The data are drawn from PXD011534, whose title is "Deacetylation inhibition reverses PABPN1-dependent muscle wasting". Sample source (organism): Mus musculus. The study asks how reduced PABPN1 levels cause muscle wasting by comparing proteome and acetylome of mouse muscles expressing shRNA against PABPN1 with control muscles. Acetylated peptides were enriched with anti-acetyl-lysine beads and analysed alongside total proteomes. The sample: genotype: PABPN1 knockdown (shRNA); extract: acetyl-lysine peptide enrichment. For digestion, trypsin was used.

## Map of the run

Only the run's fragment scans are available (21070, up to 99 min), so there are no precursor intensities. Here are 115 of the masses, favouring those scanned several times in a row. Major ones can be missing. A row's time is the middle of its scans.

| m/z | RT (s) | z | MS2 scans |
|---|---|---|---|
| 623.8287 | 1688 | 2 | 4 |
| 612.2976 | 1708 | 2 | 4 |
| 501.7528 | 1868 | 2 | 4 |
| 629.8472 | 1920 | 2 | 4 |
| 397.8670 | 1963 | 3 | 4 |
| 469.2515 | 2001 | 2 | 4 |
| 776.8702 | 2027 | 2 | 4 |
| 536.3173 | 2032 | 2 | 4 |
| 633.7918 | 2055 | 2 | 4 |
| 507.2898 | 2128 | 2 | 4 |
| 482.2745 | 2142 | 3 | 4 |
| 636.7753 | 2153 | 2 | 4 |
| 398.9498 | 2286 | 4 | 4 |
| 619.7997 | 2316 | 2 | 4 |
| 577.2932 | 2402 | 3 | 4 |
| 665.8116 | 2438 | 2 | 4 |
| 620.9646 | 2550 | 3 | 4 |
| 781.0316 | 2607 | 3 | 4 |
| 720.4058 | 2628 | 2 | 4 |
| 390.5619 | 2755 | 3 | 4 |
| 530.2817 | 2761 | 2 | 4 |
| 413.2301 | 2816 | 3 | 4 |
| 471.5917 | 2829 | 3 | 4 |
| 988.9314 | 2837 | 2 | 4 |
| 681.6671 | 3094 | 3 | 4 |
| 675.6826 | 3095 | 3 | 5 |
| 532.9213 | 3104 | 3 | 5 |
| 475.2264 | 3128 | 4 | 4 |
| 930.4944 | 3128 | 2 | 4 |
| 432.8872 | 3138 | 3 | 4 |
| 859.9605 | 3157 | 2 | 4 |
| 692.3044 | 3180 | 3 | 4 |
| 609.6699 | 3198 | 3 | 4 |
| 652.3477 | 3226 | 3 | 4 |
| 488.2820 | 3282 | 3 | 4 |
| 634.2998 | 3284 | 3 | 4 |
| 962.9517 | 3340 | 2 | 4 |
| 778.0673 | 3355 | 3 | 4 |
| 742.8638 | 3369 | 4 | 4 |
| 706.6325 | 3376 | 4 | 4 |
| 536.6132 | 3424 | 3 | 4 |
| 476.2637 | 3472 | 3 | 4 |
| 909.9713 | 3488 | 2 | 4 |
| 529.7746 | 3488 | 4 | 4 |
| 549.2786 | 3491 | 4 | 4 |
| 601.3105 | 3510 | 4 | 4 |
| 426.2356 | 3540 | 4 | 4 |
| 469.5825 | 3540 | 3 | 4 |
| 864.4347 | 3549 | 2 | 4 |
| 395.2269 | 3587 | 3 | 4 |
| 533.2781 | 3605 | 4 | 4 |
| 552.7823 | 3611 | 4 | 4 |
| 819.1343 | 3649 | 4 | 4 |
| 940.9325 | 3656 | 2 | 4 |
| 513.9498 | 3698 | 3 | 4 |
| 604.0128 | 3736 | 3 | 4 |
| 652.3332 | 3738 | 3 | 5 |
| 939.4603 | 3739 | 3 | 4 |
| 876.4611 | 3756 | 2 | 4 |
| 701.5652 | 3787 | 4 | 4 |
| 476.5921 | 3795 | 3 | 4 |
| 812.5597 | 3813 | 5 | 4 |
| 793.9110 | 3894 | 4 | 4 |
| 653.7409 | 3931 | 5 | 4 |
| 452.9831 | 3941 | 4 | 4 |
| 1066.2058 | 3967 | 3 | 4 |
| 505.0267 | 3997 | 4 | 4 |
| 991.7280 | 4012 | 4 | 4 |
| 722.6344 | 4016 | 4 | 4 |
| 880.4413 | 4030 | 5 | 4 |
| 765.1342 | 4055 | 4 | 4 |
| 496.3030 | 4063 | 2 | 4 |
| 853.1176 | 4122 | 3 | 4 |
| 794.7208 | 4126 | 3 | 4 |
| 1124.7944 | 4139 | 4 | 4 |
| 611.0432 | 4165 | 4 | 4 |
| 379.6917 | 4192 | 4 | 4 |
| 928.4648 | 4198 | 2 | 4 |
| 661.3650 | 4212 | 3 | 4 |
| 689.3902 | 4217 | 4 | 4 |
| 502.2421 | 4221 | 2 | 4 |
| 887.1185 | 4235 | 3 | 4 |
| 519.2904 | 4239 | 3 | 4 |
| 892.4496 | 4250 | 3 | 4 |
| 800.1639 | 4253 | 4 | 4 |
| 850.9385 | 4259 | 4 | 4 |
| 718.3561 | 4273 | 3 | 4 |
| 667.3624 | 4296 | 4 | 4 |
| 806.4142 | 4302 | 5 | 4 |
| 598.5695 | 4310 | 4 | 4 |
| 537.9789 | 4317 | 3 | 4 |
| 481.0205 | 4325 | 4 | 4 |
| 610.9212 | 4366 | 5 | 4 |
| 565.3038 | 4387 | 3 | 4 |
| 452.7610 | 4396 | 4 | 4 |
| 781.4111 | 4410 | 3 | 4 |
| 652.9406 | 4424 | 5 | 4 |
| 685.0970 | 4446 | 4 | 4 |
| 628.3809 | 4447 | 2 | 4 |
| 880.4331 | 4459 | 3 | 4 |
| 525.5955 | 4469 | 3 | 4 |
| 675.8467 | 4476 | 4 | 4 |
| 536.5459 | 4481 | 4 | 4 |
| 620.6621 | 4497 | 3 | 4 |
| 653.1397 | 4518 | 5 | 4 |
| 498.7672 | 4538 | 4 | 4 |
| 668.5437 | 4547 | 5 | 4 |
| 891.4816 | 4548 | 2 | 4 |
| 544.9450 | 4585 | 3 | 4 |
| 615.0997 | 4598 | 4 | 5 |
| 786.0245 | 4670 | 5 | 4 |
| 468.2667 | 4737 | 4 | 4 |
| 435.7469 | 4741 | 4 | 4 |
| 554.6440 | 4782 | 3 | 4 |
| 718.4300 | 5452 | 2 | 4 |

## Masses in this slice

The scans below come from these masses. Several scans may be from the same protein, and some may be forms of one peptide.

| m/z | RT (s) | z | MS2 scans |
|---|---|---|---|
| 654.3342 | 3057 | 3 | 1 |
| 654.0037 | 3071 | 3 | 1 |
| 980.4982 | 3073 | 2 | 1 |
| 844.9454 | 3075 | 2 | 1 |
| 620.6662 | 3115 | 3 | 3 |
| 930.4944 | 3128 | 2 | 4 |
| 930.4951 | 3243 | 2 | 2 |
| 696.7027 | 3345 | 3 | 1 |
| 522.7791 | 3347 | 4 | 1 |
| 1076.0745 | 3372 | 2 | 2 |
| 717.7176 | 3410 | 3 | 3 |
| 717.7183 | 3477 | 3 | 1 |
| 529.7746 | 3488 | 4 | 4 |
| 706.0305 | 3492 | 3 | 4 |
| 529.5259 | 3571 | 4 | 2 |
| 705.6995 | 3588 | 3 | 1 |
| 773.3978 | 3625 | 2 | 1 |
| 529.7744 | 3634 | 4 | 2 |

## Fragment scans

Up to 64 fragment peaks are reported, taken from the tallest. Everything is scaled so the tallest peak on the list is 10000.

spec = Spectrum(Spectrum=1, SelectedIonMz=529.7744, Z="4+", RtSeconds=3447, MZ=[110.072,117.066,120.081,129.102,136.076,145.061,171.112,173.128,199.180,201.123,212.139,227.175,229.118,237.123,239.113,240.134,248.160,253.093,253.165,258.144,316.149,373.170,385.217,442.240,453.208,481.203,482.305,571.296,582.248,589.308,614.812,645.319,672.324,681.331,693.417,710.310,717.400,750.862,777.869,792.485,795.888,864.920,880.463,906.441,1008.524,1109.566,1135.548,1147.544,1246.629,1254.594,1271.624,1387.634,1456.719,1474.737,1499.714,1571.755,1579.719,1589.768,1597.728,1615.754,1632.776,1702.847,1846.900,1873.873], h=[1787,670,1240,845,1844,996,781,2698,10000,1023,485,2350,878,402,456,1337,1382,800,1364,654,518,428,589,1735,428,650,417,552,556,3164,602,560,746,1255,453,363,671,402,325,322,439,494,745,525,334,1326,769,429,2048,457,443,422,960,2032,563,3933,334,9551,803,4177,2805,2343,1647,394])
Peaks accounted for: none
Best hit: unidentified

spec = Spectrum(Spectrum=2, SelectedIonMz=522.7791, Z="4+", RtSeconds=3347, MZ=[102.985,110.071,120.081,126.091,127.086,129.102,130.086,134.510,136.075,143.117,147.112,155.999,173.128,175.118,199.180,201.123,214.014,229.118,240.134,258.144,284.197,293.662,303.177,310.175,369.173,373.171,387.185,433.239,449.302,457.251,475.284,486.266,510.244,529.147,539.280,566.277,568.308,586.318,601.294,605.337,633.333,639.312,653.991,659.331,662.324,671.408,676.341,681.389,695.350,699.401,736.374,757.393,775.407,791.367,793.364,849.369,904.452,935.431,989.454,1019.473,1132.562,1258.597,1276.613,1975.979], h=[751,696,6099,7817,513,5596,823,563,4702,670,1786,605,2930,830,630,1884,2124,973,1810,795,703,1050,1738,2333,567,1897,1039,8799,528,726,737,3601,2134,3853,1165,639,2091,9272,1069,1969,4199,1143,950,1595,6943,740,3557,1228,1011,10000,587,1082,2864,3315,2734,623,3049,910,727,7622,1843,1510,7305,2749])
Peaks accounted for:
m/z 147.112: y1 +K
m/z 310.175: y2 +Y
m/z 539.280: y4 +TQ
m/z 676.341: y5 +H
m/z 791.367: y6 +D
m/z 904.452: y7 +I
m/z 1019.473: y8 +D
m/z 510.244: y8(2+)
m/z 1132.562: y9 +I
m/z 1276.613: y11 +GS
m/z 695.350: y12(2+) +L
m/z 586.318: b5
m/z 293.662: b5(2+)
m/z 699.401: b6 +L
m/z 775.407: b14(2+)
m/z 129.102: y1-H2O
m/z 130.086: y1-NH3
m/z 387.185: y6-H2O(2+)
m/z 601.294: y10-H2O(2+)
m/z 1258.597: y11-H2O
m/z 568.308: b5-H2O
m/z 681.389: b6-H2O
m/z 671.408: a6
m/z 173.128: internal-SI-CO
m/z 201.123: internal-SI
m/z 229.118: internal-ID
m/z 240.134: internal-LGS-H2O
m/z 258.144: internal-LGS
m/z 284.197: internal-K(+42.01)L
m/z 373.171: internal-GSID
m/z 110.071: imm H
m/z 126.091: imm K(ac)-NH3
m/z 136.075: imm Y
m/z 143.117: imm K(ac)
Best hit: KASEK(+42.01)LLGSIDIDHTQYK (prob. 0.95)

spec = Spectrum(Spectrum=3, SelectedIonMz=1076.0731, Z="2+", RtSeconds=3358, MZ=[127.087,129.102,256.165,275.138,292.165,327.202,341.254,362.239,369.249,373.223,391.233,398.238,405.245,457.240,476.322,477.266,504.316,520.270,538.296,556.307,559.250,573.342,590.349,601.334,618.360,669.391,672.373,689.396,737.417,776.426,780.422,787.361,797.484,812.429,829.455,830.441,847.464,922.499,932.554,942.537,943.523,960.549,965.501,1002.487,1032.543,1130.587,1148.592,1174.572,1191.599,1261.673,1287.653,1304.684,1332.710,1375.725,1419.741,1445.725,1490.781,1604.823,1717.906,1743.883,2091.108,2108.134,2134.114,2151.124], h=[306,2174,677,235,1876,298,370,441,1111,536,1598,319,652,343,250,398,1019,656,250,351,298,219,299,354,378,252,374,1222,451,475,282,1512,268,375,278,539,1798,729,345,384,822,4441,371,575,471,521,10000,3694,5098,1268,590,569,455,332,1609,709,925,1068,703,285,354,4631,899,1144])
Peaks accounted for: none
Best hit: no peptide assigned

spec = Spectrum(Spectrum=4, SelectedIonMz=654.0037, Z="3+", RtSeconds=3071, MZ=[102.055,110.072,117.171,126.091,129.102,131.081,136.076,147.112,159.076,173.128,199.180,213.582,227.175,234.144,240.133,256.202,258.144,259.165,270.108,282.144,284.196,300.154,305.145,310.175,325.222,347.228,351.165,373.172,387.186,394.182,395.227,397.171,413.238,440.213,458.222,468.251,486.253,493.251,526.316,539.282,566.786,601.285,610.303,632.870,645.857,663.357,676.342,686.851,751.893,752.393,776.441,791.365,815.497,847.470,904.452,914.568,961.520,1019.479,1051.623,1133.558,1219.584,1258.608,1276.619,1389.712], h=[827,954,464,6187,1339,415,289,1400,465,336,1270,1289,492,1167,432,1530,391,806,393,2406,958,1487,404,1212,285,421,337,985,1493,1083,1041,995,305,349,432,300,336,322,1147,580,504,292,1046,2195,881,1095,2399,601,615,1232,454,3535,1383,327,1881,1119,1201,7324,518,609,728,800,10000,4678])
Compared with scan 2, the neutral mass is about 128.10 Da lighter. Shared peaks include that scan's y1, y2, y4, y5, y6, y7, y8 and y11. Moved by the same mass: scan 2's b5 to 458.222 (b4 here).
Peaks accounted for:
m/z 147.112: y1 +K
m/z 310.175: y2 +Y
m/z 539.282: y4 +TQ
m/z 676.342: y5 +H
m/z 791.365: y6 +D
m/z 904.452: y7 +I
m/z 1019.479: y8 +D
m/z 566.786: y9(2+) +I
m/z 1219.584: y10 +S
m/z 610.303: y10(2+)
m/z 1276.619: y11 +G
m/z 1389.712: y12 +L
m/z 751.893: y13(2+) +L
m/z 159.076: b2 +AS
m/z 458.222: b4 +EK(+42.01)
m/z 129.102: y1-H2O
m/z 387.186: y6-H2O(2+)
m/z 601.285: y10-H2O(2+)
m/z 1258.608: y11-H2O
m/z 686.851: y12-NH3(2+)
m/z 270.108: b3-H2O
m/z 440.213: b4-H2O
m/z 131.081: a2
m/z 199.180: internal-LL-CO
m/z 227.175: internal-LL
m/z 240.133: internal-LGS-H2O
m/z 256.202: internal-K(+42.01)L-CO
m/z 258.144: internal-LGS
m/z 282.144: internal-EK(+42.01)-H2O
m/z 284.196: internal-K(+42.01)L
m/z 300.154: internal-EK(+42.01)
m/z 373.172: internal-GSID
m/z 395.227: internal-EK(+42.01)L-H2O
m/z 413.238: internal-EK(+42.01)L
m/z 102.055: imm E
m/z 110.072: imm H
m/z 126.091: imm K(ac)-NH3
m/z 136.076: imm Y
Best hit: ASEK(+42.01)LLGSIDIDHTQYK (prob. 0.99)

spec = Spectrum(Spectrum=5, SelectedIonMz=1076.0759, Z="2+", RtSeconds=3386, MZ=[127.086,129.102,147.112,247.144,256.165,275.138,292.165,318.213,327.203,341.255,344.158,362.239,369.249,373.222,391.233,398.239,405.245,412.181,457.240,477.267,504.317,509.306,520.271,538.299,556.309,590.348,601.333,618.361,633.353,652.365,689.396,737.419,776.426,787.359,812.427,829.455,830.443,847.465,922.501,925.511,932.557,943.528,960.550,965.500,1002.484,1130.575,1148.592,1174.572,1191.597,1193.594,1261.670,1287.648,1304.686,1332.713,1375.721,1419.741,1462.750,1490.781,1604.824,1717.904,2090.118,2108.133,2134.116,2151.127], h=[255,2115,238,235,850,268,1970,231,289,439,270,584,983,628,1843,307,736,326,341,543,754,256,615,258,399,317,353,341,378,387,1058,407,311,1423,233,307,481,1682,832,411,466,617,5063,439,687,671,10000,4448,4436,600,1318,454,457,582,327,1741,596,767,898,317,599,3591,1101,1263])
Peaks accounted for:
m/z 147.112: y1 +K
m/z 318.213: y2 +K(+43.01)
m/z 405.245: y3 +S
m/z 520.271: y4 +D
m/z 633.353: y5 +I
m/z 965.500: y8 +GQF
m/z 1191.597: y10 +PE
m/z 1304.686: y11 +I
m/z 1375.721: y12 +A
m/z 1462.750: y13 +S
m/z 292.165: b2 +YK
m/z 391.233: b3 +V
m/z 504.317: b4 +L
m/z 618.361: b5 +N
m/z 689.396: b6 +A
m/z 776.426: b7 +S
m/z 847.465: b8 +A
m/z 960.550: b9 +I
m/z 129.102: y1-H2O
m/z 1174.572: y10-NH3
m/z 1287.648: y11-NH3
m/z 275.138: b2-NH3
m/z 373.222: b3-H2O
m/z 601.333: b5-NH3
m/z 829.455: b8-H2O
m/z 830.443: b8-NH3
m/z 943.528: b9-NH3
m/z 932.557: a9
m/z 2151.127: precursor
m/z 327.203: internal-VLN
m/z 341.255: internal-KVL
m/z 344.158: internal-NASA
m/z 398.239: internal-VLNA
m/z 412.181: internal-PEGQ
Best hit: YKVLNASAIPEGQFIDSK(+43.01)K (prob. 0.60)

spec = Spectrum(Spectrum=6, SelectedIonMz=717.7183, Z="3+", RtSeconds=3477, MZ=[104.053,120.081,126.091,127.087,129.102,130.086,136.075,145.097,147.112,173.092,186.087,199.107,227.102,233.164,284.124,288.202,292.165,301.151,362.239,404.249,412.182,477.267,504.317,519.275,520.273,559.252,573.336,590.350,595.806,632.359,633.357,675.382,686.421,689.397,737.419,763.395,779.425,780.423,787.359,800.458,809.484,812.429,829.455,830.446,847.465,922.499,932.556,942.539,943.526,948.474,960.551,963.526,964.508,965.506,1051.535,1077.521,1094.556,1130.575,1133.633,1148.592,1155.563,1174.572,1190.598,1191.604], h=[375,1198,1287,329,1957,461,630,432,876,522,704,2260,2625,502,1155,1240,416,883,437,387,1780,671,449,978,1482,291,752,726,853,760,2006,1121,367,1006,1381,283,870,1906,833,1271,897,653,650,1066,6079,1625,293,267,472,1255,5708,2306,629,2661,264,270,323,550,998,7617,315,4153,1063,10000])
Peaks accounted for:
m/z 147.112: y1 +K
m/z 520.273: y4 +DSK(+43.01)
m/z 633.357: y5 +I
m/z 780.423: y6 +F
m/z 965.506: y8 +GQ
m/z 1094.556: y9 +E
m/z 1191.604: y10 +P
m/z 292.165: b2 +YK
m/z 504.317: b4 +VL
m/z 689.397: b6 +NA
m/z 847.465: b8 +SA
m/z 960.551: b9 +I
m/z 129.102: y1-H2O
m/z 130.086: y1-NH3
m/z 763.395: y6-NH3
m/z 948.474: y8-NH3
m/z 1077.521: y9-NH3
m/z 1174.572: y10-NH3
m/z 829.455: b8-H2O
m/z 830.446: b8-NH3
m/z 942.539: b9-H2O
m/z 943.526: b9-NH3
m/z 932.556: a9
m/z 186.087: internal-NA
m/z 199.107: internal-PE-CO
m/z 227.102: internal-PE
m/z 284.124: internal-PEG
m/z 412.182: internal-PEGQ
m/z 559.252: internal-PEGQF
m/z 120.081: imm F
m/z 136.075: imm Y
Best hit: YKVLNASAIPEGQFIDSK(+43.01)K (prob. 0.85)

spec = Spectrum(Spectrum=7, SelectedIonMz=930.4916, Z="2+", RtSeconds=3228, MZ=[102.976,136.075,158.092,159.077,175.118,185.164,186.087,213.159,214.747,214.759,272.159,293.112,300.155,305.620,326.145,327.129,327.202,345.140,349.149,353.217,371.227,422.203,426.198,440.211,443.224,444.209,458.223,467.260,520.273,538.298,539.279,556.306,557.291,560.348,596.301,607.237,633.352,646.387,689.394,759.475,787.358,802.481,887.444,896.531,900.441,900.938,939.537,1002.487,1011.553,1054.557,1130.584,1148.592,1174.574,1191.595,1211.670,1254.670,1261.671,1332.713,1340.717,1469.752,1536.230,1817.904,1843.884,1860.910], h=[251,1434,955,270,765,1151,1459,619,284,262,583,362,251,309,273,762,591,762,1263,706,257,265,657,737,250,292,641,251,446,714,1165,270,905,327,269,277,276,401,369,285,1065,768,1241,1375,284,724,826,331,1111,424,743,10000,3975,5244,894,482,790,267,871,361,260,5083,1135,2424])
Peaks accounted for:
m/z 520.273: y4
m/z 633.352: y5 +I
m/z 1191.595: y10
m/z 596.301: y10(2+)
m/z 213.159: b2 +VL
m/z 327.202: b3 +N
m/z 556.306: b6 +ASA
m/z 1340.717: b13
m/z 1174.574: y10-NH3
m/z 467.260: b5-H2O
m/z 538.298: b6-H2O
m/z 539.279: b6-NH3
m/z 185.164: a2
m/z 272.159: internal-SAI
Best hit: VLNASAIPEGQFIDSKK(+43.01) (prob. 0.30); or VLNASAIPEGQFIDSK(+43.01)K (prob. 0.10)
Localization is not certain.

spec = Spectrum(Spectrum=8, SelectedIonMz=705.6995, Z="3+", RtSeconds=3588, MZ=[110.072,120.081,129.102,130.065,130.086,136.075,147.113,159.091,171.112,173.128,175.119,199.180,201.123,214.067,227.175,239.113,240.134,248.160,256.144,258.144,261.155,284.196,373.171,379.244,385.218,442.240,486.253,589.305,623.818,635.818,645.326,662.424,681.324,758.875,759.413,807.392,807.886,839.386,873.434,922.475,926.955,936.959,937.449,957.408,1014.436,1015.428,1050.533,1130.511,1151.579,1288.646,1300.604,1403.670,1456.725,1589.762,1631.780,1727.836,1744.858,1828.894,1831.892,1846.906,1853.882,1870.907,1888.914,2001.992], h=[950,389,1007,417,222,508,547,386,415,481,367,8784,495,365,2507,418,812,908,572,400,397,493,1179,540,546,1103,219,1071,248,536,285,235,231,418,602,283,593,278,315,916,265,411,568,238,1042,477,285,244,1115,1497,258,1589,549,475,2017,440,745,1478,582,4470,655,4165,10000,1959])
Peaks accounted for:
m/z 147.113: y1 +K
m/z 248.160: y2 +T
m/z 385.218: y3 +H
m/z 442.240: y4 +G
m/z 589.305: y5 +F
m/z 759.413: y6 +K(+42.01)
m/z 922.475: y7 +Y
m/z 1050.533: y8 +Q
m/z 1151.579: y9 +T
m/z 1288.646: y10 +H
m/z 1403.670: y11 +D
m/z 758.875: y12(2+) +I
m/z 1631.780: y13 +D
m/z 1744.858: y14 +I
m/z 1831.892: y15 +S
m/z 1888.914: y16 +G
m/z 2001.992: y17 +L
m/z 227.175: b2 +LL
m/z 284.196: b3 +G
m/z 129.102: y1-H2O
m/z 130.086: y1-NH3
m/z 635.818: y10-H2O(2+)
m/z 807.392: y13-H2O(2+)
m/z 807.886: y13-NH3(2+)
m/z 1727.836: y14-NH3
m/z 1870.907: y16-H2O
m/z 199.180: a2
m/z 171.112: internal-LG
m/z 173.128: internal-SI-CO
m/z 201.123: internal-SI
m/z 239.113: internal-HT
m/z 240.134: internal-LGS-H2O
m/z 258.144: internal-LGS
m/z 373.171: internal-GSID
m/z 110.072: imm H
m/z 120.081: imm F
m/z 136.075: imm Y
Best hit: LLGSIDIDHTQYK(+42.01)FGHTK (prob. 0.99)

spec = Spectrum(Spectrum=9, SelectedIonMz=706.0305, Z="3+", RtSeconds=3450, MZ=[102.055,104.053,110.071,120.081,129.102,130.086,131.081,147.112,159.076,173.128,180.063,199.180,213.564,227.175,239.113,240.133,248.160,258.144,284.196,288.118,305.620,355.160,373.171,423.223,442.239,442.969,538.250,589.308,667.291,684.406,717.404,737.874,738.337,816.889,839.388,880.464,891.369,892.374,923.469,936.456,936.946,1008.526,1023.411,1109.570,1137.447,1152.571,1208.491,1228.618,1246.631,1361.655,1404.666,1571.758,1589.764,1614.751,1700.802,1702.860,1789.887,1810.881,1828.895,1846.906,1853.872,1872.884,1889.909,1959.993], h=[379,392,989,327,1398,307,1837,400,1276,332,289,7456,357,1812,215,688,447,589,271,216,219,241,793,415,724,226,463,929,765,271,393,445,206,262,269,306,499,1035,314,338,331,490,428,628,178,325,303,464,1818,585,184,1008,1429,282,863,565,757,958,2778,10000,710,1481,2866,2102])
Peaks accounted for: none
Best hit: unassigned

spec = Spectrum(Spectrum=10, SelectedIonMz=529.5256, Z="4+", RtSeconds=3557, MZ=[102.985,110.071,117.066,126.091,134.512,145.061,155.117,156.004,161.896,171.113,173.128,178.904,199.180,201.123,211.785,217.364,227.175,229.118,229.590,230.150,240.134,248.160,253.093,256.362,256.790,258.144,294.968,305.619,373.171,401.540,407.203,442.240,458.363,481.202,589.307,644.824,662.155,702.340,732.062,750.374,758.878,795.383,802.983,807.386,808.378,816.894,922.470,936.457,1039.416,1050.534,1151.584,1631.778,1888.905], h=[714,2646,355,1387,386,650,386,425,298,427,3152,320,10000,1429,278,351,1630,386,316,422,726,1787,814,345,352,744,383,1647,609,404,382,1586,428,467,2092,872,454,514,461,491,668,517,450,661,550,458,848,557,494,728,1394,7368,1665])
The same neutral mass as scan 8, at another charge. The peaks in common include scan 8's y4, y5, y7, y8, y9, y12(2+), y13 and y16.
Peaks accounted for:
m/z 248.160: y2 +TK
m/z 442.240: y4 +GH
m/z 589.307: y5 +F
m/z 922.470: y7 +YK(+42.01)
m/z 1050.534: y8 +Q
m/z 1151.584: y9 +T
m/z 644.824: y10(2+) +H
m/z 702.340: y11(2+) +D
m/z 758.878: y12(2+) +I
m/z 1631.778: y13 +D
m/z 1888.905: y16 +GSI
m/z 227.175: b2 +LL
m/z 230.150: y2-H2O
m/z 750.374: y12-NH3(2+)
m/z 807.386: y13-H2O(2+)
m/z 936.457: y16-NH3(2+)
m/z 199.180: a2
m/z 117.066: internal-GS-CO
m/z 145.061: internal-GS
m/z 171.113: internal-LG
m/z 173.128: internal-SI-CO
m/z 201.123: internal-SI
m/z 229.118: internal-ID
m/z 240.134: internal-LGS-H2O
m/z 253.093: internal-DH
m/z 258.144: internal-LGS
m/z 373.171: internal-GSID
m/z 481.202: internal-DIDH
m/z 110.071: imm H
m/z 126.091: imm K(ac)-NH3
Best hit: LLGSIDIDHTQYK(+42.01)FGHTK (prob. 0.99)

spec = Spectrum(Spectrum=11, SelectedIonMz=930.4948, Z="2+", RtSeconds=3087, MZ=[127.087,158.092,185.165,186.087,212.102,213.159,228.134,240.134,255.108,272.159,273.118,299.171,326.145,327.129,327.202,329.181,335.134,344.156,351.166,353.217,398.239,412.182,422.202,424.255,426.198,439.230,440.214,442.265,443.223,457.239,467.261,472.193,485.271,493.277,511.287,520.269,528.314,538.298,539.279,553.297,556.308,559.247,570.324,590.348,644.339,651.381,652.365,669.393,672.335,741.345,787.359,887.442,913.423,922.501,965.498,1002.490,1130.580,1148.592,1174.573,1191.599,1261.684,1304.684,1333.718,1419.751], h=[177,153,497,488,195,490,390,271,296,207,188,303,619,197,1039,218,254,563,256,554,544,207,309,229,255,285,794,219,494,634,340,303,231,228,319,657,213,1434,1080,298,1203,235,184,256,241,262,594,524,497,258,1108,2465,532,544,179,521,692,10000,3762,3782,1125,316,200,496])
Relative to scan 6, the neutral mass is about 291.16 Da lighter. Recurring here: that scan's y4, y8 and y10. Moved by the same mass: scan 6's b4 to 213.159 (b2 here), b6 to 398.239 (b4 here), b8 to 556.308 (b6 here), b9 to 669.393 (b7 here).
Peaks accounted for:
m/z 520.269: y4
m/z 965.498: y8
m/z 1191.599: y10 +PE
m/z 1304.684: y11 +I
m/z 213.159: b2 +VL
m/z 327.202: b3 +N
m/z 398.239: b4 +A
m/z 485.271: b5 +S
m/z 556.308: b6 +A
m/z 669.393: b7 +I
m/z 1174.573: y10-NH3
m/z 467.261: b5-H2O
m/z 538.298: b6-H2O
m/z 539.279: b6-NH3
m/z 651.381: b7-H2O
m/z 652.365: b7-NH3
m/z 185.165: a2
m/z 528.314: a6
m/z 255.108: internal-NAS-H2O
m/z 272.159: internal-SAI
m/z 273.118: internal-NAS
m/z 299.171: internal-LNA
m/z 344.156: internal-NASA
m/z 412.182: internal-PEGQ
m/z 559.247: internal-PEGQF
m/z 672.335: internal-PEGQFI
Best hit: VLNASAIPEGQFIDSKK(+43.01) (prob. 0.55); or VLNASAIPEGQFIDSK(+43.01)K (prob. 0.35)
Localization is not certain.

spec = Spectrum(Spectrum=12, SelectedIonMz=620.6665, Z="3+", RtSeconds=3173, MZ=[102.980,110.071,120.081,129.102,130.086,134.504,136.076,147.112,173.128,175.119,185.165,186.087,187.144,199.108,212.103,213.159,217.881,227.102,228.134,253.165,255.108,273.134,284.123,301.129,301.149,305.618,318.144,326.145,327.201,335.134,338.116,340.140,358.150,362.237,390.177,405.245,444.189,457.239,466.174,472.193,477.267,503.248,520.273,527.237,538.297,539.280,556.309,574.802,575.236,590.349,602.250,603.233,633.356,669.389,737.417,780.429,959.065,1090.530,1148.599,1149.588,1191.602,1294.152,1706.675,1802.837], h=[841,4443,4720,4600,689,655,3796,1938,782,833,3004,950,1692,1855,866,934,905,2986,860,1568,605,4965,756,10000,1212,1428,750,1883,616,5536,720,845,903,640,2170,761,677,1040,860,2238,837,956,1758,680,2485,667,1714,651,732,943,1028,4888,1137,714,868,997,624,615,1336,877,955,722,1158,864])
Compared with scan 6, the neutral mass is about 291.16 Da lighter. The peaks in common include scan 6's y1, y4, y5, y6 and y10. Shifted by that mass: scan 6's b4 to 213.159 (b2 here), b8 to 556.309 (b6 here), b9 to 669.389 (b7 here).
Peaks accounted for:
m/z 147.112: y1 +K
m/z 405.245: y3 +SK(+43.01)
m/z 520.273: y4 +D
m/z 633.356: y5 +I
m/z 780.429: y6 +F
m/z 1191.602: y10
m/z 213.159: b2 +VL
m/z 327.201: b3 +N
m/z 556.309: b6 +ASA
m/z 669.389: b7 +I
m/z 129.102: y1-H2O
m/z 130.086: y1-NH3
m/z 503.248: y4-NH3
m/z 538.297: b6-H2O
m/z 539.280: b6-NH3
m/z 185.165: a2
m/z 284.123: internal-PEG
m/z 120.081: imm F
Best hit: VLNASAIPEGQFIDSK(+43.01)K (prob. 0.90)

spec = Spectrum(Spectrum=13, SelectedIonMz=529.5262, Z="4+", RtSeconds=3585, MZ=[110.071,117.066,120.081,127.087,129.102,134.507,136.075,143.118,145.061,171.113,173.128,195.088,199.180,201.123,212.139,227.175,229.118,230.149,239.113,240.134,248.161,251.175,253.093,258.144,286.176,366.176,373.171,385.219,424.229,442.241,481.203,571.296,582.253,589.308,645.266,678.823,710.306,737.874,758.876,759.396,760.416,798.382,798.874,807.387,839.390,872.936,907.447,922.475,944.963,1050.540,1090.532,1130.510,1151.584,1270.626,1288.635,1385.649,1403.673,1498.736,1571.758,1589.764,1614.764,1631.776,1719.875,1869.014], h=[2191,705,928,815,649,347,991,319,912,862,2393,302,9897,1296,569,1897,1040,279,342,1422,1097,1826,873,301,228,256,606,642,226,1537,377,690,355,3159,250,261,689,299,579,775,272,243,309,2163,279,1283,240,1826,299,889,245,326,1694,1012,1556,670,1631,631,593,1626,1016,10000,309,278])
The same neutral mass as scan 8, in a different charge state and at about the same time. Recurring here: scan 8's y5, y7, y8, y9, y10, y11, y12(2+) and y13.
Peaks accounted for:
m/z 248.161: y2 +TK
m/z 385.219: y3 +H
m/z 442.241: y4 +G
m/z 589.308: y5 +F
m/z 922.475: y7 +YK(+42.01)
m/z 1050.540: y8 +Q
m/z 1151.584: y9 +T
m/z 1288.635: y10 +H
m/z 1403.673: y11 +D
m/z 758.876: y12(2+) +I
m/z 1631.776: y13 +D
m/z 872.936: y14(2+) +I
m/z 944.963: y16(2+) +GS
m/z 227.175: b2 +LL
m/z 129.102: y1-H2O
m/z 230.149: y2-H2O
m/z 424.229: y4-H2O
m/z 571.296: y5-H2O
m/z 1270.626: y10-H2O
m/z 1385.649: y11-H2O
m/z 1498.736: y12-H2O
m/z 1614.764: y13-NH3
m/z 807.387: y13-H2O(2+)
m/z 907.447: y15-H2O(2+)
m/z 199.180: a2
m/z 117.066: internal-GS-CO
m/z 145.061: internal-GS
m/z 171.113: internal-LG
m/z 173.128: internal-SI-CO
m/z 195.088: internal-GH
m/z 201.123: internal-SI
m/z 229.118: internal-ID
m/z 239.113: internal-HT
m/z 240.134: internal-LGS-H2O
m/z 253.093: internal-DH
m/z 258.144: internal-LGS
m/z 366.176: internal-IDH
m/z 373.171: internal-GSID
m/z 481.203: internal-DIDH
m/z 110.071: imm H
m/z 120.081: imm F
m/z 136.075: imm Y
m/z 143.118: imm K(ac)
Best hit: LLGSIDIDHTQYK(+42.01)FGHTK (prob. 0.99)

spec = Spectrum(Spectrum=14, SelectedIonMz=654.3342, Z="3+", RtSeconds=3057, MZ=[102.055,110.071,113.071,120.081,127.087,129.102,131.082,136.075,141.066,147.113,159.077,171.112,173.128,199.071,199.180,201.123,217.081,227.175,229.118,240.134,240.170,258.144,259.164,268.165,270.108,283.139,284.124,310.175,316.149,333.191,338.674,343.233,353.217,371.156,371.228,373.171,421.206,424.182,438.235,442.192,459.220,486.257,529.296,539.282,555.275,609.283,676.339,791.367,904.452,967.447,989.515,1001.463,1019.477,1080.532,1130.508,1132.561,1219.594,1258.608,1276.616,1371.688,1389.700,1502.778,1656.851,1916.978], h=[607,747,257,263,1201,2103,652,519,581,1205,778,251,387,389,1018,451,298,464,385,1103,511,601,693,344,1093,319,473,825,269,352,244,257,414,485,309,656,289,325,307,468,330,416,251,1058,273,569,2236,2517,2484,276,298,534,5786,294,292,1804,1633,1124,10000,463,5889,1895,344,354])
Peaks accounted for:
m/z 147.113: y1 +K
m/z 310.175: y2 +Y
m/z 438.235: y3 +Q
m/z 539.282: y4 +T
m/z 676.339: y5 +H
m/z 338.674: y5(2+)
m/z 791.367: y6 +D
m/z 904.452: y7 +I
m/z 1019.477: y8 +D
m/z 1132.561: y9 +I
m/z 1219.594: y10 +S
m/z 1276.616: y11 +G
m/z 1389.700: y12 +L
m/z 1502.778: y13 +L
m/z 159.077: b2 +AS
m/z 129.102: y1-H2O
m/z 421.206: y3-NH3
m/z 1001.463: y8-H2O
m/z 1258.608: y11-H2O
m/z 1371.688: y12-H2O
m/z 141.066: b2-H2O
m/z 270.108: b3-H2O
m/z 131.082: a2
m/z 171.112: internal-LG
m/z 173.128: internal-SI-CO
m/z 199.071: internal-SE-H2O
m/z 199.180: internal-LL-CO
m/z 201.123: internal-SI
m/z 217.081: internal-SE
m/z 227.175: internal-LL
m/z 229.118: internal-ID
m/z 240.134: internal-LGS-H2O
m/z 258.144: internal-LGS
m/z 316.149: internal-SID
m/z 371.228: internal-LLGS
m/z 373.171: internal-GSID
m/z 102.055: imm E
m/z 110.071: imm H
m/z 136.075: imm Y
Best hit: ASEK(+42.01)LLGSIDIDHTQYK at M+1 (prob. 0.99)

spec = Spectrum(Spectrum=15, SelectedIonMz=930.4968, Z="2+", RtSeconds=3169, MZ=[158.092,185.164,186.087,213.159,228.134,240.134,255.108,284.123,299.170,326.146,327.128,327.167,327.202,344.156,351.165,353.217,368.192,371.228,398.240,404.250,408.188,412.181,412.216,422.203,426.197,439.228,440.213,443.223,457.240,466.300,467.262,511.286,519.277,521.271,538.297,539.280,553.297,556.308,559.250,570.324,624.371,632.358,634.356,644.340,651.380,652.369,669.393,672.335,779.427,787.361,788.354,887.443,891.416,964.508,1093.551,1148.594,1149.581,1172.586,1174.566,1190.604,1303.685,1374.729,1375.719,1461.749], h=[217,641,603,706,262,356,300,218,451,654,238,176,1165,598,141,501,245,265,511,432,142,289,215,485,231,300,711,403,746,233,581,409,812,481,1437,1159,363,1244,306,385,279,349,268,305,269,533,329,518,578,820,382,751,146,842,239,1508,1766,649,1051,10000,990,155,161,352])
Peaks accounted for:
m/z 404.250: y3 +SK(+42.01)K
m/z 519.277: y4 +D
m/z 632.358: y5 +I
m/z 779.427: y6 +F
m/z 964.508: y8 +GQ
m/z 1093.551: y9 +E
m/z 1190.604: y10 +P
m/z 1303.685: y11 +I
m/z 1374.729: y12 +A
m/z 1461.749: y13 +S
m/z 213.159: b2 +VL
m/z 327.202: b3 +N
m/z 398.240: b4 +A
m/z 556.308: b6 +SA
m/z 669.393: b7 +I
m/z 1172.586: y10-H2O
m/z 467.262: b5-H2O
m/z 538.297: b6-H2O
m/z 539.280: b6-NH3
m/z 651.380: b7-H2O
m/z 652.369: b7-NH3
m/z 185.164: a2
m/z 158.092: internal-NA-CO
m/z 186.087: internal-NA
m/z 228.134: internal-LN
m/z 284.123: internal-PEG
m/z 299.170: internal-LNA
m/z 344.156: internal-NASA
m/z 412.181: internal-PEGQ
m/z 559.250: internal-PEGQF
m/z 672.335: internal-PEGQFI
Best hit: VLNASAIPEGQFIDSK(+42.01)K at M+1 (prob. 0.95)

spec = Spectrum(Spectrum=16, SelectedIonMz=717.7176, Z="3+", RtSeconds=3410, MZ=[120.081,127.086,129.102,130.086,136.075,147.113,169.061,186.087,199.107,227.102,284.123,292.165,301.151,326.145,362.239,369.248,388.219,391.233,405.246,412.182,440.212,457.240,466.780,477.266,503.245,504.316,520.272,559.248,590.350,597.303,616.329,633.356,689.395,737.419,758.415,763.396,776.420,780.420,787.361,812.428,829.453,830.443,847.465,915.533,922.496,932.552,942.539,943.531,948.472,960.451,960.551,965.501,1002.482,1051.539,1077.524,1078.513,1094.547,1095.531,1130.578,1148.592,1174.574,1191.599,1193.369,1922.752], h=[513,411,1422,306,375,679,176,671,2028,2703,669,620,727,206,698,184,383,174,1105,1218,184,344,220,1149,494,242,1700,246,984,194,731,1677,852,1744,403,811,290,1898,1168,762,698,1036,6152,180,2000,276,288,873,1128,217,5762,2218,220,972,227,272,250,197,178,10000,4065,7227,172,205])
The same precursor as scan 6. The peaks in common include that scan's b9, y1, y4, y5, y6, y8, y9 and y10.
Peaks accounted for:
m/z 147.113: y1 +K
m/z 405.246: y3 +SK(+43.01)
m/z 520.272: y4 +D
m/z 633.356: y5 +I
m/z 780.420: y6 +F
m/z 965.501: y8 +GQ
m/z 1094.547: y9 +E
m/z 1191.599: y10 +P
m/z 292.165: b2 +YK
m/z 391.233: b3 +V
m/z 504.316: b4 +L
m/z 689.395: b6 +NA
m/z 776.420: b7 +S
m/z 847.465: b8 +A
m/z 960.551: b9 +I
m/z 129.102: y1-H2O
m/z 130.086: y1-NH3
m/z 388.219: y3-NH3
m/z 503.245: y4-NH3
m/z 616.329: y5-NH3
m/z 763.396: y6-NH3
m/z 948.472: y8-NH3
m/z 1077.524: y9-NH3
m/z 1174.574: y10-NH3
m/z 758.415: b7-H2O
m/z 829.453: b8-H2O
m/z 830.443: b8-NH3
m/z 942.539: b9-H2O
m/z 943.531: b9-NH3
m/z 932.552: a9
m/z 186.087: internal-NA
m/z 199.107: internal-PE-CO
m/z 227.102: internal-PE
m/z 284.123: internal-PEG
m/z 412.182: internal-PEGQ
m/z 559.248: internal-PEGQF
m/z 120.081: imm F
m/z 136.075: imm Y
Best hit: YKVLNASAIPEGQFIDSK(+43.01)K (prob. 0.90)

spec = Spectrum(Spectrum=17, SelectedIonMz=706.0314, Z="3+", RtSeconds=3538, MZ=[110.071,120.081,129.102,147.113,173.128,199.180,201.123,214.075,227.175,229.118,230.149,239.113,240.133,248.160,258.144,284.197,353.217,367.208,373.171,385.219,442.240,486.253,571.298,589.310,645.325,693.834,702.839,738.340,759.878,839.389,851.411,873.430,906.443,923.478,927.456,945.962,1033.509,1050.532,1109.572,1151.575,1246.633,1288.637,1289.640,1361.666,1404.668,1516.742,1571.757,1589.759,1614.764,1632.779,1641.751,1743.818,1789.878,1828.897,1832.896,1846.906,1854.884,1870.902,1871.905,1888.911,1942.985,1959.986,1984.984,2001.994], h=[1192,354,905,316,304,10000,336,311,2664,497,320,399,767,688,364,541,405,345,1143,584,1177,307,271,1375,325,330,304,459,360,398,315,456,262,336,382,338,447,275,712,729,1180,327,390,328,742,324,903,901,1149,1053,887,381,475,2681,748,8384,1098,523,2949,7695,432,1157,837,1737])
Against scan 8, this peptide measures about 1.00 Da heavier. The peaks in common include that scan's b2, b3, y1, y2, y3, y4 and y5. Moved by the same mass: that scan's y7 to 923.478, y10 to 1289.640, y11 to 1404.668, y13 to 1632.779, y15 to 1832.896.
Peaks accounted for:
m/z 147.113: y1 +K
m/z 248.160: y2 +T
m/z 385.219: y3 +H
m/z 442.240: y4 +G
m/z 589.310: y5 +F
m/z 923.478: y7 +YK(+43.01)
m/z 1289.640: y10 +HTQ
m/z 645.325: y10(2+)
m/z 1404.668: y11 +D
m/z 702.839: y11(2+)
m/z 1632.779: y13 +DI
m/z 873.430: y14(2+) +I
m/z 1832.896: y15 +S
m/z 227.175: b2 +LL
m/z 284.197: b3 +G
m/z 129.102: y1-H2O
m/z 230.149: y2-H2O
m/z 367.208: y3-H2O
m/z 571.298: y5-H2O
m/z 906.443: y7-NH3
m/z 1033.509: y8-H2O
m/z 693.834: y11-H2O(2+)
m/z 1614.764: y13-H2O
m/z 1871.905: y16-H2O
m/z 1984.984: y17-H2O
m/z 353.217: b4-H2O
m/z 199.180: a2
m/z 173.128: internal-SI-CO
m/z 201.123: internal-SI
m/z 229.118: internal-ID
m/z 239.113: internal-HT
m/z 240.133: internal-LGS-H2O
m/z 258.144: internal-LGS
m/z 373.171: internal-GSID
m/z 110.071: imm H
m/z 120.081: imm F
Best hit: LLGSIDIDHTQYK(+43.01)FGHTK (prob. 0.90)

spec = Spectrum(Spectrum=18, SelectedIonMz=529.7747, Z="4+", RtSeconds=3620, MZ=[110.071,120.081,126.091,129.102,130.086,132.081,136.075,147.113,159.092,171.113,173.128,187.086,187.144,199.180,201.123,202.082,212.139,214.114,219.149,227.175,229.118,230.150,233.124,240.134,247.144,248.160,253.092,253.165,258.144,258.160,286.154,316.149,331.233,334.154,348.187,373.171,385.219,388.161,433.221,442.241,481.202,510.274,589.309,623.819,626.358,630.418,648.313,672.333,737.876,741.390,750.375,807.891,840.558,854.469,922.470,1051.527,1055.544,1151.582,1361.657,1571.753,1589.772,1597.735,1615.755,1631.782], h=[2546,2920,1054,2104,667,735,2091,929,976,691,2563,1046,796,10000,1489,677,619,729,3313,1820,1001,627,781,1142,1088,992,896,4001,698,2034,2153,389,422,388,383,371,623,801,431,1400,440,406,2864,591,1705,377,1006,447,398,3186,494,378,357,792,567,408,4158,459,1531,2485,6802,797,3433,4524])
Peaks accounted for: none
Best hit: no reliable match

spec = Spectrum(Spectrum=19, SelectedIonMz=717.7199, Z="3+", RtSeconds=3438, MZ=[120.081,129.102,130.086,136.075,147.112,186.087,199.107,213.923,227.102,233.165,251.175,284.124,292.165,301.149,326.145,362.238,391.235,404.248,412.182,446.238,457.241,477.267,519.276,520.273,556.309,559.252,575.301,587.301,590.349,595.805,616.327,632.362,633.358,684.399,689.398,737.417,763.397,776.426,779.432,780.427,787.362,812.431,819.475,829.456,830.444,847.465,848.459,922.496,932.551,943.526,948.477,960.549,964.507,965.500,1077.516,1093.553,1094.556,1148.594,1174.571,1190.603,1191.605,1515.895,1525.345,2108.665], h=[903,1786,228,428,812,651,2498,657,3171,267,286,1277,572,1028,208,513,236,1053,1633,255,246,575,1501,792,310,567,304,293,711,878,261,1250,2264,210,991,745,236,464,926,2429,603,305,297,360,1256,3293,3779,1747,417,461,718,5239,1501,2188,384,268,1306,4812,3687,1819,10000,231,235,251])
Peaks accounted for:
m/z 147.112: y1 +K
m/z 404.248: y3 +SK(+42.01)
m/z 519.276: y4 +D
m/z 632.362: y5 +I
m/z 779.432: y6 +F
m/z 964.507: y8 +GQ
m/z 1093.553: y9 +E
m/z 1190.603: y10 +P
m/z 595.805: y10(2+)
m/z 292.165: b2 +YK
m/z 391.235: b3 +V
m/z 689.398: b6 +LNA
m/z 776.426: b7 +S
m/z 847.465: b8 +A
m/z 960.549: b9 +I
m/z 129.102: y1-H2O
m/z 130.086: y1-NH3
m/z 829.456: b8-H2O
m/z 830.444: b8-NH3
m/z 943.526: b9-NH3
m/z 819.475: a8
m/z 932.551: a9
m/z 284.124: internal-PEG
m/z 412.182: internal-PEGQ
m/z 446.238: internal-GQFI
m/z 559.252: internal-PEGQF
m/z 120.081: imm F
m/z 136.075: imm Y
m/z 1094.556: y9+i
m/z 1191.605: y10+i
Best hit: YKVLNASAIPEGQFIDSK(+42.01)K at M+1 (prob. 0.99)

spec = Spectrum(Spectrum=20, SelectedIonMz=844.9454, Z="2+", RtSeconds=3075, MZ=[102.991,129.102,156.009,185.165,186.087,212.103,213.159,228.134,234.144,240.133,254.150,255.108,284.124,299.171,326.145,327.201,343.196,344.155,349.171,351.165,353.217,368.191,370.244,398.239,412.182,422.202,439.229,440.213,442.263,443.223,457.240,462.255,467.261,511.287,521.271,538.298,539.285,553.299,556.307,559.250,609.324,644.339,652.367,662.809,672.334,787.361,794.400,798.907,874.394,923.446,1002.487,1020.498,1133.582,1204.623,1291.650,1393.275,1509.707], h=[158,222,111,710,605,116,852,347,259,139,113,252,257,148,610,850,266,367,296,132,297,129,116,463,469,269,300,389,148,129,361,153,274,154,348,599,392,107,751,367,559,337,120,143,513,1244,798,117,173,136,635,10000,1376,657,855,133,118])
Against scan 12, the neutral mass is about 171.10 Da lighter. Shared peaks include that scan's b2, b3 and b6. Shifted by that mass: that scan's y3 to 234.144 (y2 here), y4 to 349.171 (y3 here), y5 to 462.255 (y4 here), y6 to 609.324 (y5 here), y10 to 1020.498 (y9 here).
Peaks accounted for:
m/z 234.144: y2 +SK
m/z 349.171: y3 +D
m/z 462.255: y4 +I
m/z 609.324: y5 +F
m/z 794.400: y7 +GQ
m/z 923.446: y8 +E
m/z 1020.498: y9 +P
m/z 1133.582: y10 +I
m/z 1204.623: y11 +A
m/z 1291.650: y12 +S
m/z 213.159: b2 +VL
m/z 327.201: b3 +N
m/z 398.239: b4 +A
m/z 556.307: b6 +SA
m/z 129.102: y1-H2O
m/z 1002.487: y9-H2O
m/z 467.261: b5-H2O
m/z 538.298: b6-H2O
m/z 539.285: b6-NH3
m/z 652.367: b7-NH3
m/z 185.165: a2
m/z 370.244: a4
m/z 186.087: internal-NA
m/z 228.134: internal-LN
m/z 284.124: internal-PEG
m/z 299.171: internal-LNA
m/z 343.196: internal-ASAI
m/z 344.155: internal-NASA
m/z 412.182: internal-PEGQ
m/z 559.250: internal-PEGQF
m/z 672.334: internal-PEGQFI
Best hit: VLNASAIPEGQFIDSK (prob. 0.99)

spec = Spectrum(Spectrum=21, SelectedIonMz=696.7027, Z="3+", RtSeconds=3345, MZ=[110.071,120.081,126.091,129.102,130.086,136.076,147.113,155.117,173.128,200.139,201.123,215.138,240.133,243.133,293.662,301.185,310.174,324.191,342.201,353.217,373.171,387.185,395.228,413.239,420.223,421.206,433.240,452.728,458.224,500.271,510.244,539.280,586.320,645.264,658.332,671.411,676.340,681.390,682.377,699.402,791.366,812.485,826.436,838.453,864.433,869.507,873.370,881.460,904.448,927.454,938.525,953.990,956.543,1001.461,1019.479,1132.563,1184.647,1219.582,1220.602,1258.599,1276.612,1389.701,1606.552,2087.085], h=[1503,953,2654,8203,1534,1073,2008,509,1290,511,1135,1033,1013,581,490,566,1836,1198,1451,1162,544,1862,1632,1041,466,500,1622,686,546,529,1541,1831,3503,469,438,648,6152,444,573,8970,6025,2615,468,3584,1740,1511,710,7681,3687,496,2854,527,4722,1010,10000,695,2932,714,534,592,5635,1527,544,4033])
Same neutral mass as scan 2, at another charge and at about the same time. Recurring here: that scan's y4, y5, y6, y7, y8, y8(2+), y9 and y11.
Peaks accounted for:
m/z 147.113: y1 +K
m/z 310.174: y2 +Y
m/z 539.280: y4 +TQ
m/z 676.340: y5 +H
m/z 791.366: y6 +D
m/z 904.448: y7 +I
m/z 452.728: y7(2+)
m/z 1019.479: y8 +D
m/z 510.244: y8(2+)
m/z 1132.563: y9 +I
m/z 1219.582: y10 +S
m/z 1276.612: y11 +G
m/z 1389.701: y12 +L
m/z 200.139: b2 +KA
m/z 586.320: b5 +SEK(+42.01)
m/z 293.662: b5(2+)
m/z 699.402: b6 +L
m/z 812.485: b7 +L
m/z 869.507: b8 +G
m/z 956.543: b9 +S
m/z 1184.647: b11 +ID
m/z 129.102: y1-H2O
m/z 130.086: y1-NH3
m/z 420.223: y3-H2O
m/z 421.206: y3-NH3
m/z 658.332: y5-H2O
m/z 387.185: y6-H2O(2+)
m/z 1001.461: y8-H2O
m/z 1258.599: y11-H2O
m/z 681.390: b6-H2O
m/z 682.377: b6-NH3
m/z 938.525: b9-H2O
m/z 881.460: b16-NH3(2+)
m/z 671.411: a6
m/z 173.128: internal-SI-CO
m/z 201.123: internal-SI
m/z 342.201: internal-IDI
m/z 373.171: internal-GSID
m/z 395.228: internal-EK(+42.01)L-H2O
m/z 413.239: internal-EK(+42.01)L
m/z 458.224: internal-ASEK(+42.01)
m/z 500.271: internal-SEK(+42.01)L
m/z 110.071: imm H
m/z 126.091: imm K(ac)-NH3
m/z 136.076: imm Y
Best hit: KASEK(+42.01)LLGSIDIDHTQYK (prob. 0.90); or K(+42.01)ASEKLLGSIDIDHTQYK (prob. 0.05)
Localization is not certain.

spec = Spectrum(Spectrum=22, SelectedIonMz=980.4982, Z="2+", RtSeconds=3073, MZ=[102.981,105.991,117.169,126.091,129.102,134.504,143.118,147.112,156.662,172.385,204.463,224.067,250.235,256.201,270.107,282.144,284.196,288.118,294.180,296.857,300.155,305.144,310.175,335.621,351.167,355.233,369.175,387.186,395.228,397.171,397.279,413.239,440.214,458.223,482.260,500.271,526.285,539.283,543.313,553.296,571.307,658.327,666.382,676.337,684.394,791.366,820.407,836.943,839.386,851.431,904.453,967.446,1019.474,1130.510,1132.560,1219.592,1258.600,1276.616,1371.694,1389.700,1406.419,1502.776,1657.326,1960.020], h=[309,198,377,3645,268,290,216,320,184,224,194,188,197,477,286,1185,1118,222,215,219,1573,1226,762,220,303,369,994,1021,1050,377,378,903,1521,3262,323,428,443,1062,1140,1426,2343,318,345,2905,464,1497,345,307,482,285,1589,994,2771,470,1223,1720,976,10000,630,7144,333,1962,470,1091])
The same neutral mass as scan 4, at another charge and at about the same time. The peaks in common include that scan's y4, y5, y6, y7, y8, y10, y11 and y12.
Peaks accounted for:
m/z 147.112: y1 +K
m/z 310.175: y2 +Y
m/z 539.283: y4 +TQ
m/z 676.337: y5 +H
m/z 791.366: y6 +D
m/z 904.453: y7 +I
m/z 1019.474: y8 +D
m/z 1132.560: y9 +I
m/z 1219.592: y10 +S
m/z 1276.616: y11 +G
m/z 1389.700: y12 +L
m/z 1502.776: y13 +L
m/z 836.943: y14(2+) +K(+42.01)
m/z 288.118: b3 +ASE
m/z 458.223: b4 +K(+42.01)
m/z 571.307: b5 +L
m/z 684.394: b6 +L
m/z 129.102: y1-H2O
m/z 658.327: y5-H2O
m/z 1258.600: y11-H2O
m/z 1371.694: y12-H2O
m/z 270.107: b3-H2O
m/z 440.214: b4-H2O
m/z 553.296: b5-H2O
m/z 666.382: b6-H2O
m/z 543.313: a5
m/z 256.201: internal-K(+42.01)L-CO
m/z 282.144: internal-EK(+42.01)-H2O
m/z 284.196: internal-K(+42.01)L
m/z 300.155: internal-EK(+42.01)
m/z 369.175: internal-SEK(+42.01)-H2O
m/z 387.186: internal-SEK(+42.01)
m/z 395.228: internal-EK(+42.01)L-H2O
m/z 397.279: internal-K(+42.01)LL
m/z 413.239: internal-EK(+42.01)L
m/z 500.271: internal-SEK(+42.01)L
m/z 126.091: imm K(ac)-NH3
m/z 143.118: imm K(ac)
Best hit: ASEK(+42.01)LLGSIDIDHTQYK (prob. 0.99)

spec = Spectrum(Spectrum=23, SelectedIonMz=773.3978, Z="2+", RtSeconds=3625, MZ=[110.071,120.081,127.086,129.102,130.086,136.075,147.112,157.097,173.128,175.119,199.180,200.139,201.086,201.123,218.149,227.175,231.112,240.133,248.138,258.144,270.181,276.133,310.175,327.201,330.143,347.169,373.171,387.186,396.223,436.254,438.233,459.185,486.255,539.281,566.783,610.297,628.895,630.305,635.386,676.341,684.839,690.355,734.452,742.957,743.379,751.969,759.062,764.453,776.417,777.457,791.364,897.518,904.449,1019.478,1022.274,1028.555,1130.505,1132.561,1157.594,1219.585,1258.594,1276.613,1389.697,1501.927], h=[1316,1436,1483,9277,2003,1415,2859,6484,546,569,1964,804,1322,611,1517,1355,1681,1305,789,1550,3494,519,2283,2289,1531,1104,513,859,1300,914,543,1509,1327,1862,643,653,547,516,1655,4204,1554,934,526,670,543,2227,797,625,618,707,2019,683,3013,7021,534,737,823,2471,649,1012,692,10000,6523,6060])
Relative to scan 22, the neutral mass is about 414.20 Da lighter. The peaks in common include scan 22's y5, y6, y7, y8, y9, y10, y11 and y12.
Peaks accounted for:
m/z 147.112: y1 +K
m/z 310.175: y2 +Y
m/z 438.233: y3 +Q
m/z 539.281: y4 +T
m/z 676.341: y5 +H
m/z 791.364: y6 +D
m/z 904.449: y7 +I
m/z 1019.478: y8 +D
m/z 1132.561: y9 +I
m/z 566.783: y9(2+)
m/z 1219.585: y10 +S
m/z 610.297: y10(2+)
m/z 1276.613: y11 +G
m/z 1389.697: y12 +L
m/z 157.097: b1 +(+43.01)-L
m/z 270.181: b2 +L
m/z 327.201: b3 +G
m/z 130.086: y1-NH3
m/z 1258.594: y11-H2O
m/z 396.223: b4-H2O
m/z 129.102: a1
m/z 173.128: internal-SI-CO
m/z 201.123: internal-SI
m/z 240.133: internal-LGS-H2O
m/z 258.144: internal-LGS
m/z 373.171: internal-GSID
m/z 110.071: imm H
m/z 136.075: imm Y
Best hit: (+43.01)-LLGSIDIDHTQYK (prob. 0.90)

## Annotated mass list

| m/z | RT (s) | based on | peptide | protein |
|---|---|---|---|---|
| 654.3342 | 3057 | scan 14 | ASEK(+42.01)LLGSIDIDHTQYK at M+1 | Myh4 (or a close relative) |
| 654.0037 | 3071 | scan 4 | ASEK(+42.01)LLGSIDIDHTQYK | Myh4 (or a close relative) |
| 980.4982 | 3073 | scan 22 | ASEK(+42.01)LLGSIDIDHTQYK | Myh4 (or a close relative) |
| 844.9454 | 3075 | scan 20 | VLNASAIPEGQFIDSK | Myh4 (or a close relative) |
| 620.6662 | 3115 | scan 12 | VLNASAIPEGQFIDSK(+43.01)K | Myh4 (or a close relative) |
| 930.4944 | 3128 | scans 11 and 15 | VLNASAIPEGQFIDSK(+42.01)K at M+1 | Myh4 (or a close relative) |
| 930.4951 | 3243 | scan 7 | VLNASAIPEGQFIDSKK(+43.01) (only a guess) | Myh4 (or a close relative), if the peptide is right |
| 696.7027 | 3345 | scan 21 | KASEK(+42.01)LLGSIDIDHTQYK (site uncertain) | Myh4 (or a close relative) |
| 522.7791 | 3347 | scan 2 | KASEK(+42.01)LLGSIDIDHTQYK | Myh4 (or a close relative) |
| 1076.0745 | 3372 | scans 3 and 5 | YKVLNASAIPEGQFIDSK(+43.01)K (uncertain) | Myh4 (or a close relative), if the peptide is right |
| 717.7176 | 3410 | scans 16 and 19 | YKVLNASAIPEGQFIDSK(+42.01)K at M+1 | Myh4 (or a close relative) |
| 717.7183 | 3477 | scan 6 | YKVLNASAIPEGQFIDSK(+43.01)K | Myh4 (or a close relative) |
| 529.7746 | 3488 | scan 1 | unknown | - |
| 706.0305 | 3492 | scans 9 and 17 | LLGSIDIDHTQYK(+43.01)FGHTK | Myh4 (or a close relative) |
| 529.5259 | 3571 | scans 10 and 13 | LLGSIDIDHTQYK(+42.01)FGHTK | Myh4 (or a close relative) |
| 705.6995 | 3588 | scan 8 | LLGSIDIDHTQYK(+42.01)FGHTK | Myh4 (or a close relative) |
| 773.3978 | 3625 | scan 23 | (+43.01)-LLGSIDIDHTQYK | Myh4 (or a close relative) |
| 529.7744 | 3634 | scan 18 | unknown | - |

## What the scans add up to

- Scans 2, 4, 6, 8, 10, 11, 12, 13, 14, 15, 16, 17, 19, 20, 21, 22 and 23: 7 peptides of Myosin-4 (Myh4, Q5SX39). These scans cover residues 726-766 of its 1939 residues. Each could also come from a close relative. Scans 5 and 7 may belong here too.